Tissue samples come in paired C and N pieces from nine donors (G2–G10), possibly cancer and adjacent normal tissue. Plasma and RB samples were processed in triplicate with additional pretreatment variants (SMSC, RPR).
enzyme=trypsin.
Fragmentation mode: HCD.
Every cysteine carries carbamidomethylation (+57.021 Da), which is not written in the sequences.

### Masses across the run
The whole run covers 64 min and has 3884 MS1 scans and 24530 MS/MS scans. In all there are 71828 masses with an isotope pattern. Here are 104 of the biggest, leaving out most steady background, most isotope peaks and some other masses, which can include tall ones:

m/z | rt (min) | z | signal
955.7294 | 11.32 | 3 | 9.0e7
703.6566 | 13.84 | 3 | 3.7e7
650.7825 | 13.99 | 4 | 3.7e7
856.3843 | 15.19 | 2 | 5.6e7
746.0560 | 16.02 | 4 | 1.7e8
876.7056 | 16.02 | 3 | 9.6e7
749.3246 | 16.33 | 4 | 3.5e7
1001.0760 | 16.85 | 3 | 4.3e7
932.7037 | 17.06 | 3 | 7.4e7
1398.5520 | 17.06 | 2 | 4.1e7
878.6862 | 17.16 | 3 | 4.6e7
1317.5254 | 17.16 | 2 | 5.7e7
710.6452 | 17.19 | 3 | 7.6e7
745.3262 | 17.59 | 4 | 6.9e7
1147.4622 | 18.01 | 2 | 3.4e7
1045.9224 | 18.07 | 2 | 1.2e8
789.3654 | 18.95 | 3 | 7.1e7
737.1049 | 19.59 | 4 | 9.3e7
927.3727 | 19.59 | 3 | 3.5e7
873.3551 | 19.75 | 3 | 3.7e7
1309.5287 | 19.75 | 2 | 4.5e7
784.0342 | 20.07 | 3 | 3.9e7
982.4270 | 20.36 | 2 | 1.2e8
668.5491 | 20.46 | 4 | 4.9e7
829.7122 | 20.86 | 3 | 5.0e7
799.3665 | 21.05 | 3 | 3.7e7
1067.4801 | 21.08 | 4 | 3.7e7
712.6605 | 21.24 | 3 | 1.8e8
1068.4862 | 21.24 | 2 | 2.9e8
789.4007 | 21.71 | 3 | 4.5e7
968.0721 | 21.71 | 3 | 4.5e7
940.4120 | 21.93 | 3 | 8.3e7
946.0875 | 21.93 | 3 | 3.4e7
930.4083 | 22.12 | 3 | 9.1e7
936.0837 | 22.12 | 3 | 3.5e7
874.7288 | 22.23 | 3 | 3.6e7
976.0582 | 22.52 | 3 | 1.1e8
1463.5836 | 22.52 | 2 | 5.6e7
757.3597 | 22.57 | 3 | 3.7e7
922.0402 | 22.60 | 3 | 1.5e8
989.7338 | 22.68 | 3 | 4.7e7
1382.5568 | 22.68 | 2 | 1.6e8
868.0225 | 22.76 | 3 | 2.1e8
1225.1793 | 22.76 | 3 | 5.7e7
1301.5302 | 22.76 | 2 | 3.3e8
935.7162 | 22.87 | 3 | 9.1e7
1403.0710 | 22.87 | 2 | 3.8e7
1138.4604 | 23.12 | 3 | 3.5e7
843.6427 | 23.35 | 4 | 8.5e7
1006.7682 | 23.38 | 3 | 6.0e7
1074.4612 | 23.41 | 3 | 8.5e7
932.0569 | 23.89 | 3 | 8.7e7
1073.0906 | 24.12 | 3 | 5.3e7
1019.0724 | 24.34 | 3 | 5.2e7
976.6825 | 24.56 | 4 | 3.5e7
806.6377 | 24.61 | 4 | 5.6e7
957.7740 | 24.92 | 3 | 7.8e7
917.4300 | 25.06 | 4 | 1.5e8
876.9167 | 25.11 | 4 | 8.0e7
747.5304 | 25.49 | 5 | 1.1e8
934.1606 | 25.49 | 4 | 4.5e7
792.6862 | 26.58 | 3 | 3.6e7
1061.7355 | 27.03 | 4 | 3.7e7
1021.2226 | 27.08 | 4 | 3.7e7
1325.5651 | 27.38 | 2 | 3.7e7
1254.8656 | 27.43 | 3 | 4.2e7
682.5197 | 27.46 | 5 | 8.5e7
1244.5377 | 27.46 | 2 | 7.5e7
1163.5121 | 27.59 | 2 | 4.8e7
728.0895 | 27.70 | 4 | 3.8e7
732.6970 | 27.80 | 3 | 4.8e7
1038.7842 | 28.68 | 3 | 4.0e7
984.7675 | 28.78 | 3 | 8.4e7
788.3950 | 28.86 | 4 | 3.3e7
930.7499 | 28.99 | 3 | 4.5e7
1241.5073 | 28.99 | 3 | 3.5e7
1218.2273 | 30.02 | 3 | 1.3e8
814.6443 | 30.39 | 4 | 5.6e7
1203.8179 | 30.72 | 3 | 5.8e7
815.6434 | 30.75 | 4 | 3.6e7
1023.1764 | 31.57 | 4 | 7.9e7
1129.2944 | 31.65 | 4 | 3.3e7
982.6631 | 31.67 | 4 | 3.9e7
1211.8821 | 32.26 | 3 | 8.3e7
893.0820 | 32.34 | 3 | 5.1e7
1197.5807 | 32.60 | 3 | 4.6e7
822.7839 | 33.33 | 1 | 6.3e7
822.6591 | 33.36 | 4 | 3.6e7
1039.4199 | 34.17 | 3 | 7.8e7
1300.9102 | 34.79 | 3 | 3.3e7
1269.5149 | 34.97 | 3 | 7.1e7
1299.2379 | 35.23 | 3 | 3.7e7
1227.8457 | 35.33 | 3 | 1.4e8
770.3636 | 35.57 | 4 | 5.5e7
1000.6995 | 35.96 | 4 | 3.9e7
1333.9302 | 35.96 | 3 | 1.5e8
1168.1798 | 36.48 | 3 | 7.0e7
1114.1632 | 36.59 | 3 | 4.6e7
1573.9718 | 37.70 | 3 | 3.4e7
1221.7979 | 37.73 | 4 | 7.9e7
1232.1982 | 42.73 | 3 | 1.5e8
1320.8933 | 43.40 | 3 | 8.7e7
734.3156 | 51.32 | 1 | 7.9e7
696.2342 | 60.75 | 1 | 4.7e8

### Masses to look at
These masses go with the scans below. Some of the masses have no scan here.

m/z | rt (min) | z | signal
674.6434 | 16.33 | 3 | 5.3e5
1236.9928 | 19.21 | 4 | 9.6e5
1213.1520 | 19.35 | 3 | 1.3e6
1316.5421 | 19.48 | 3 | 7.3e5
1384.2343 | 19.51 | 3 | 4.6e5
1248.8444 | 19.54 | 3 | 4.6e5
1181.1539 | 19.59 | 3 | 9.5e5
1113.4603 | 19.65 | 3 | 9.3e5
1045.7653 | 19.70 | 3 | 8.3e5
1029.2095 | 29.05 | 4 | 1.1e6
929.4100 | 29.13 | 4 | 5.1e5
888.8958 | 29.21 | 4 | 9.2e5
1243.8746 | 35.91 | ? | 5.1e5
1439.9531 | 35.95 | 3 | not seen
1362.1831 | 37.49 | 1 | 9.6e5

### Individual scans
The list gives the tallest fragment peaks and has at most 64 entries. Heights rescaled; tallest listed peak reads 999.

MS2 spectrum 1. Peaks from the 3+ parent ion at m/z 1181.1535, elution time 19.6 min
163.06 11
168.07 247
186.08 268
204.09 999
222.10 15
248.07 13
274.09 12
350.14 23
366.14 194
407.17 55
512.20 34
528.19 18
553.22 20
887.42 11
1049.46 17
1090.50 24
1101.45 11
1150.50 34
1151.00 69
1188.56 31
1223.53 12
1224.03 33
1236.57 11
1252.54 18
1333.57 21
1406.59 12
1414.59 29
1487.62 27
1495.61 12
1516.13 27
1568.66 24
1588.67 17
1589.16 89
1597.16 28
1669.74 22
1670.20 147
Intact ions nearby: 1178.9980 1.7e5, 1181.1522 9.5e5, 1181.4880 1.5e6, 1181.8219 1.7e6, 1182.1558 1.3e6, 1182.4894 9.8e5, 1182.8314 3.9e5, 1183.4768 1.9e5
Peak identities: none
Leading candidate: unidentified

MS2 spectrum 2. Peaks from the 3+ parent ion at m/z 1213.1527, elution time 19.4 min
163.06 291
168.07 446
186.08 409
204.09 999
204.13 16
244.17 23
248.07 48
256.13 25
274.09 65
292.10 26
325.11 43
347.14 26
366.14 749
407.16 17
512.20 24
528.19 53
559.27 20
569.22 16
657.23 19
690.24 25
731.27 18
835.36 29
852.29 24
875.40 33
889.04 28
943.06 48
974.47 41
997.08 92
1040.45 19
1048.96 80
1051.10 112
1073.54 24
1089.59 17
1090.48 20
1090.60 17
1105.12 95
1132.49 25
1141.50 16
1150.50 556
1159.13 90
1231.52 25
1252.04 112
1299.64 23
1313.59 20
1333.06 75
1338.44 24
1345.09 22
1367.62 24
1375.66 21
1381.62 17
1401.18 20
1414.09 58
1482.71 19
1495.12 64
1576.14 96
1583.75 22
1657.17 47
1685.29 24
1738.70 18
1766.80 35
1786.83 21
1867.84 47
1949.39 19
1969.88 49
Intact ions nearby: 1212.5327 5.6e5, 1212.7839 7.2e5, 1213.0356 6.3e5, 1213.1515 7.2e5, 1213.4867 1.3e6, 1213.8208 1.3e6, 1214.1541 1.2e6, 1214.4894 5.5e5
Peak identities: 204.13 [y2 +GK], 559.27 [y5 +PEE], 875.40 [y7 +CR], 974.47 [y8 +V], 1073.54 [y9 +V], 1375.66 [y12 +SSQ], 248.07 [b2 +SC], 347.14 [b3 +V], 168.07 [HexNAc-2H2O oxonium], 186.08 [HexNAc-H2O oxonium], 204.09 [HexNAc oxonium], 366.14 [HexHexNAc oxonium], 528.19 [Hex2HexNAc oxonium], 889.04 [Y3(3+)], 943.06 [Y4(3+)], 997.08 [Y5(3+)], 1048.96 [Y0(2+)], 1150.50 [Y1(2+)], 1252.04 [Y2(2+)], 1333.06 [Y3(2+)], 1414.09 [Y4(2+)], 1495.12 [Y5(2+)]
Leading candidate: SCVCTNSSQVVCRPEEGK carrying about 1541 Da of N-glycan of unsettled composition (fairly confident)

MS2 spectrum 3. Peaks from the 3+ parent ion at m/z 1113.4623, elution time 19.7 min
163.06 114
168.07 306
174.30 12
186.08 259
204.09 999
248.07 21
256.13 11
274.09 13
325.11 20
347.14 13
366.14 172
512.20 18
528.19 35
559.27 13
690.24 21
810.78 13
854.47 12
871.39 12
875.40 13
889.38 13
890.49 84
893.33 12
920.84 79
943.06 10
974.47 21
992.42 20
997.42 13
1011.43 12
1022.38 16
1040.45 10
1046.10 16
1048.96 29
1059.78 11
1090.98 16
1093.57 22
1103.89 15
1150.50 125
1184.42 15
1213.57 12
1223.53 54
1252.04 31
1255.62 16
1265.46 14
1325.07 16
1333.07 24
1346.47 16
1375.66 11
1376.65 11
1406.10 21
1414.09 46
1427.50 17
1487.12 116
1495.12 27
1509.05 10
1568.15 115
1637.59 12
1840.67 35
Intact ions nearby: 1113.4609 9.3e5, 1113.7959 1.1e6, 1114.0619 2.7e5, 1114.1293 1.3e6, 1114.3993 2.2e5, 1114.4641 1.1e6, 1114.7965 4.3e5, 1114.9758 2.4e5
Peak identities: 559.27 [y5], 875.40 [y7 +CR], 974.47 [y8 +V], 1375.66 [y12], 248.07 [b2 +SC], 347.14 [b3 +V], 168.07 [HexNAc-2H2O oxonium], 186.08 [HexNAc-H2O oxonium], 204.09 [HexNAc oxonium], 366.14 [HexHexNAc oxonium], 512.20 [HexHexNAcFuc oxonium], 528.19 [Hex2HexNAc oxonium], 943.06 [Y4(3+)], 1048.96 [Y0(2+)], 1150.50 [Y1(2+)], 1223.53 [Y1+Fuc(2+)], 1252.04 [Y2(2+)], 1325.07 [Y2+Fuc(2+)], 1333.07 [Y3(2+)], 1414.09 [Y4(2+)], 1495.12 [Y5(2+)]
Leading candidate: SCVCTN(+1241.45)SSQVVCRPEEGK (fairly confident)

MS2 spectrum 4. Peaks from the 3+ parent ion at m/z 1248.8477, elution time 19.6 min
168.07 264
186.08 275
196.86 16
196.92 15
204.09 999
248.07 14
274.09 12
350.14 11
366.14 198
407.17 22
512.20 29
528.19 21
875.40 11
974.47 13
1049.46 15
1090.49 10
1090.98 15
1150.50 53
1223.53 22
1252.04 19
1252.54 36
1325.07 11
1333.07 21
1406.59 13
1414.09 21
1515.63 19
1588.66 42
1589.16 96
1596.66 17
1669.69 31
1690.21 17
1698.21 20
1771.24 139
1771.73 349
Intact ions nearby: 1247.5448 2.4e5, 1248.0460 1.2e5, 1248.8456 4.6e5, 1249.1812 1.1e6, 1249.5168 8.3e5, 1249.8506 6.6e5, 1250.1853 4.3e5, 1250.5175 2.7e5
Peak identities: none
Leading candidate: unidentified

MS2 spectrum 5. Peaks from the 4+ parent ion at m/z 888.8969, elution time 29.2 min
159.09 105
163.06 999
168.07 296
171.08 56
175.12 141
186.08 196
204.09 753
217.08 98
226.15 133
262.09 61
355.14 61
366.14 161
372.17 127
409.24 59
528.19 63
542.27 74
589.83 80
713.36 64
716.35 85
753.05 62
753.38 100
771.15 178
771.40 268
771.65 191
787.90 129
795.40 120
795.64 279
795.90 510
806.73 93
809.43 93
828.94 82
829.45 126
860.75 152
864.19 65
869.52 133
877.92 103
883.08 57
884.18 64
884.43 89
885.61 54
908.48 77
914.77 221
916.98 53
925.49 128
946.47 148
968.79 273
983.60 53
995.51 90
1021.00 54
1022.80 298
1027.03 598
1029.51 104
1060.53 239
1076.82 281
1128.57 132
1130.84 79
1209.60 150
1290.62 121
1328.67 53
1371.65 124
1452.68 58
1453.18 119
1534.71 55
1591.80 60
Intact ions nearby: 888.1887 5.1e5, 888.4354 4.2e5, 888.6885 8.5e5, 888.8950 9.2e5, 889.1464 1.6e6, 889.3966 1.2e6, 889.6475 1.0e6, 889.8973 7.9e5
Peak identities: 409.24 [y3 +YVK], 869.52 [y7], 1328.67 [b12], 1060.53 [b10-H2O], 168.07 [HexNAc-2H2O oxonium], 186.08 [HexNAc-H2O oxonium], 204.09 [HexNAc oxonium], 366.14 [HexHexNAc oxonium], 528.19 [Hex2HexNAc oxonium], 806.73 [Y3(3+)], 860.75 [Y4(3+)], 914.77 [Y5(3+)], 925.49 [Y0(2+)], 1027.03 [Y1(2+)], 1128.57 [Y2(2+)], 1209.60 [Y3(2+)], 1290.62 [Y4(2+)], 1371.65 [Y5(2+)]
Leading candidate: LSHDAN(+1702.58)ETLPLHLYVK (fairly confident)

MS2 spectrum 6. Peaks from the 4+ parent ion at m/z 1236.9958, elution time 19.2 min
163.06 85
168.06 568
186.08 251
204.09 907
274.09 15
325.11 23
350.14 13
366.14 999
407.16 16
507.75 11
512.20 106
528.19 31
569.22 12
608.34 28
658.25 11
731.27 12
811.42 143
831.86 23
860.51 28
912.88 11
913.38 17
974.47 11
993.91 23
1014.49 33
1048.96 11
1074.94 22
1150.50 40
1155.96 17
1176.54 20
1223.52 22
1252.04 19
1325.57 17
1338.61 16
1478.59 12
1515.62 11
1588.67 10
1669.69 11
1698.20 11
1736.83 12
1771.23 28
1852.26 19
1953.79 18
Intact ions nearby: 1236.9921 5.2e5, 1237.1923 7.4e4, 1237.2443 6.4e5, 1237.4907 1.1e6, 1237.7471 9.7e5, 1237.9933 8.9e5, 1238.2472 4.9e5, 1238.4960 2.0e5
Peak identities: none
Leading candidate: no peptide assigned

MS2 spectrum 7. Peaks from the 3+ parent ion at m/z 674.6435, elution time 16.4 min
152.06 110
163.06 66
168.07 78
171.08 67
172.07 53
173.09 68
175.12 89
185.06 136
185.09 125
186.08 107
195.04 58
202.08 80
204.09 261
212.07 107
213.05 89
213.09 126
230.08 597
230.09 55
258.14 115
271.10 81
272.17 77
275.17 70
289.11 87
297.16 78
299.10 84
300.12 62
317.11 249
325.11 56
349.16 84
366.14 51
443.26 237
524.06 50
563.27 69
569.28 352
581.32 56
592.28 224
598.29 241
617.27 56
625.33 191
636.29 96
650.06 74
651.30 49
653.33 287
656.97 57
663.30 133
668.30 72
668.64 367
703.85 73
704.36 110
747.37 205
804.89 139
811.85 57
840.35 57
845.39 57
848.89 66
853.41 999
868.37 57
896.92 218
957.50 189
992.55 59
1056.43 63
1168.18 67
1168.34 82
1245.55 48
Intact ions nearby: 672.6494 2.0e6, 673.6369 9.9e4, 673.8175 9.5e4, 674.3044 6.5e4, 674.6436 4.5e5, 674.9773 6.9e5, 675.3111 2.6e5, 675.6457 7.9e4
Peak identities: 275.17 [y2 +QK], 443.26 [y4 +PA], 957.50 [y9], 653.33 [y12(2+) +PNH], 703.85 [y13(2+) +T], 747.37 [y14(2+) +S], 804.89 [y15(2+) +D], 853.41 [y16(2+) +P], 569.28 [y16(3+)], 896.92 [y17(2+) +S], 598.29 [y17(3+)], 230.08 [b2 +DN], 317.11 [b3 +S], 258.14 [y2-NH3], 212.07 [b2-H2O], 213.05 [b2-NH3], 299.10 [b3-H2O], 202.08 [a2], 289.11 [a3], 668.64 [precursor-H2O(3+)], 185.09 [int. SP], 213.09 [int. PD], 297.16 [int. PAQ], 300.12 [int. SPD], 349.16 [int. PNH], 704.36 [y13(2+) 13C]
Leading candidate: DNSPDSTPNHPSQTTPAQK (confident)

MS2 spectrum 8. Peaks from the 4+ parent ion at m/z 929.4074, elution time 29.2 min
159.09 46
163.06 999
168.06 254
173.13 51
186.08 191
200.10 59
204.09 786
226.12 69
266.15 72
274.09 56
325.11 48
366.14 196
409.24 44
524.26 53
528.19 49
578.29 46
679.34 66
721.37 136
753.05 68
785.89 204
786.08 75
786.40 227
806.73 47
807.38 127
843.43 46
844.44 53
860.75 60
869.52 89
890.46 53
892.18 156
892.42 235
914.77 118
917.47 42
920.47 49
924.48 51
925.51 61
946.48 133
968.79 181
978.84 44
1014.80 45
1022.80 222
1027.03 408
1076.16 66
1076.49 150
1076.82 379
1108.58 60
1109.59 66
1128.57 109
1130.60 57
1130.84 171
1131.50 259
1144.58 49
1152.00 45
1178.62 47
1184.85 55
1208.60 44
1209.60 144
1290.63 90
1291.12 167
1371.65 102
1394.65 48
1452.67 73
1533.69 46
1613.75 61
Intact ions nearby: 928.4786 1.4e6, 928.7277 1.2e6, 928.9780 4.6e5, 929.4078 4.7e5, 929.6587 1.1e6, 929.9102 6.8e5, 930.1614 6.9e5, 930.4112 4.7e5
Peak identities: none
Leading candidate: no peptide assigned

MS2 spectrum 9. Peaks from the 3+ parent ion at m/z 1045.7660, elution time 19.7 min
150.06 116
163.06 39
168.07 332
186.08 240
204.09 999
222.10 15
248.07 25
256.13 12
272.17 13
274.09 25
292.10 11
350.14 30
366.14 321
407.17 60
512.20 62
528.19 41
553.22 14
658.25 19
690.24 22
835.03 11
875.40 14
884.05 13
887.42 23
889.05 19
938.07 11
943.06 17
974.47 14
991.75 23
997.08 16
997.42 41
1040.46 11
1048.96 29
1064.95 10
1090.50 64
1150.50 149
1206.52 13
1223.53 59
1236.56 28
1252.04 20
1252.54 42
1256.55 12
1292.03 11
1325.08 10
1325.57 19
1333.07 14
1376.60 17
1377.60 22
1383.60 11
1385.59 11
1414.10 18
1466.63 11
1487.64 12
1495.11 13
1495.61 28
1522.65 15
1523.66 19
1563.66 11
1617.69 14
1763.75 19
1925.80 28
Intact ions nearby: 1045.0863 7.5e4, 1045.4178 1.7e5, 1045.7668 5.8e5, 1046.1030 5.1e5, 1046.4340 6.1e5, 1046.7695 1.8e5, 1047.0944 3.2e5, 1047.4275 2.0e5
Peak identities: none
Leading candidate: none found

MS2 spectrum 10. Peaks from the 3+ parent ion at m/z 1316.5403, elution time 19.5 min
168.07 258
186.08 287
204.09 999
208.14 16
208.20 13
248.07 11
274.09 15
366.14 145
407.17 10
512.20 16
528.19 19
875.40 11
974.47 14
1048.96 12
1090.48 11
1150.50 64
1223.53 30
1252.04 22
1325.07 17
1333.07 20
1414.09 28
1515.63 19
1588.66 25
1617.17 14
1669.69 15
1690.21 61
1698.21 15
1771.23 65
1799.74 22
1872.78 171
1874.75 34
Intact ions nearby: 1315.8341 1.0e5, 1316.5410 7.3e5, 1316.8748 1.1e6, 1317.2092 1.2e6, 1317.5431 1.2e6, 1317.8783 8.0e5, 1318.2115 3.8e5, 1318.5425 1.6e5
Peak identities: none
Leading candidate: unknown

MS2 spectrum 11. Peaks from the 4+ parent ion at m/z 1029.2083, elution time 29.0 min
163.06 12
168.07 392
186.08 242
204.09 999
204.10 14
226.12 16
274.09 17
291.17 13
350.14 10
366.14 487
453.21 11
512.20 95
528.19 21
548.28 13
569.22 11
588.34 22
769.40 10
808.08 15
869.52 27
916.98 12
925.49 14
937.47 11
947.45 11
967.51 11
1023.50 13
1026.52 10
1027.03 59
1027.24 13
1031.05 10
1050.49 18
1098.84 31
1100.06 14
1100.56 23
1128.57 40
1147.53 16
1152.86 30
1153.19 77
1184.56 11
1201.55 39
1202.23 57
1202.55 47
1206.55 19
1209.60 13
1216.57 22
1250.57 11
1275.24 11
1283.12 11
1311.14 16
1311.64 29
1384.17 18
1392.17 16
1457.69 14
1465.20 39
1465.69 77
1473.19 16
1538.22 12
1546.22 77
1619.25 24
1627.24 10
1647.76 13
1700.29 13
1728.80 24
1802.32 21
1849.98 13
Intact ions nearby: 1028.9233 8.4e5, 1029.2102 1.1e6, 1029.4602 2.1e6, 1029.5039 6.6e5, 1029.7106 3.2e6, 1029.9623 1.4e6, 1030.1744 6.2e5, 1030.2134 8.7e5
Peak identities: none
Leading candidate: none found

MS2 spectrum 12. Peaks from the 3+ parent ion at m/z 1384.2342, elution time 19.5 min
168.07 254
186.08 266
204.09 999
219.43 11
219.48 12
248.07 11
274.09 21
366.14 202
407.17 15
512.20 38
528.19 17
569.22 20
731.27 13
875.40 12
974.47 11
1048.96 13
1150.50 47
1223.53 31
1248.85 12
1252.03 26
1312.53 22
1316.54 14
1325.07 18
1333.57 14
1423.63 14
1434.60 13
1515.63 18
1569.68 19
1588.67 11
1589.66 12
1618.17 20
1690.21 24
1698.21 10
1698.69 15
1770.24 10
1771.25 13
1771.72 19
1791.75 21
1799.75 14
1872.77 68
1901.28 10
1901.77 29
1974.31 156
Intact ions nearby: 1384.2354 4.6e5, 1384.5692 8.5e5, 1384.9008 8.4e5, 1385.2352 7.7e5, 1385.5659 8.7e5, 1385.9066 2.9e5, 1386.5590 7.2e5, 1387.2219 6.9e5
Peak identities: none
Leading candidate: unassigned

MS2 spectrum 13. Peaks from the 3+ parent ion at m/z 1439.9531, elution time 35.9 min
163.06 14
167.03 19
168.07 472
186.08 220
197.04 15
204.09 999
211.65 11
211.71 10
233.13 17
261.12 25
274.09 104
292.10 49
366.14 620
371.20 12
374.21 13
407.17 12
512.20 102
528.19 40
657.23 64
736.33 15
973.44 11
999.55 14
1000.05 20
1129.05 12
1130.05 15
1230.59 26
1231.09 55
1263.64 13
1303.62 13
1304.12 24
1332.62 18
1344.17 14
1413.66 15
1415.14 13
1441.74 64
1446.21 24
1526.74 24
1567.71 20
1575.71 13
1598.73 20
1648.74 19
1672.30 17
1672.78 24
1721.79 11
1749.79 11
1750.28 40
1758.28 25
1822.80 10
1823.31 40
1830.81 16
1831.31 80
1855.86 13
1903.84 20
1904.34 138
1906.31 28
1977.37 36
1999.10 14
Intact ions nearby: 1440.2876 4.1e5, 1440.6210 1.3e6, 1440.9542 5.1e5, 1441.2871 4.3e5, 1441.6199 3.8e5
Peak identities: none
Leading candidate: not identified

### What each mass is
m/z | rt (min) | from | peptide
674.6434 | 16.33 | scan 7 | DNSPDSTPNHPSQTTPAQK
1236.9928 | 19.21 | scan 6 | unassigned
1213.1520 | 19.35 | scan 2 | SCVCTNSSQVVCRPEEGK with an N-glycan of about 1541 Da, composition not settled
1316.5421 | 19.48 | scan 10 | unassigned
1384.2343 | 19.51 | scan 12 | unassigned
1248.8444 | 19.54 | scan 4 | unassigned
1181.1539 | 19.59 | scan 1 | unassigned
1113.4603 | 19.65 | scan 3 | SCVCTN(+1241.45)SSQVVCRPEEGK
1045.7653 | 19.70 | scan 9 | unassigned
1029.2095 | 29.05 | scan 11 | unassigned
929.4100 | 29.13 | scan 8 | unassigned
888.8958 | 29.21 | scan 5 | LSHDAN(+1702.58)ETLPLHLYVK
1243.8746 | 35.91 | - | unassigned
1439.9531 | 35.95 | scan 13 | unassigned
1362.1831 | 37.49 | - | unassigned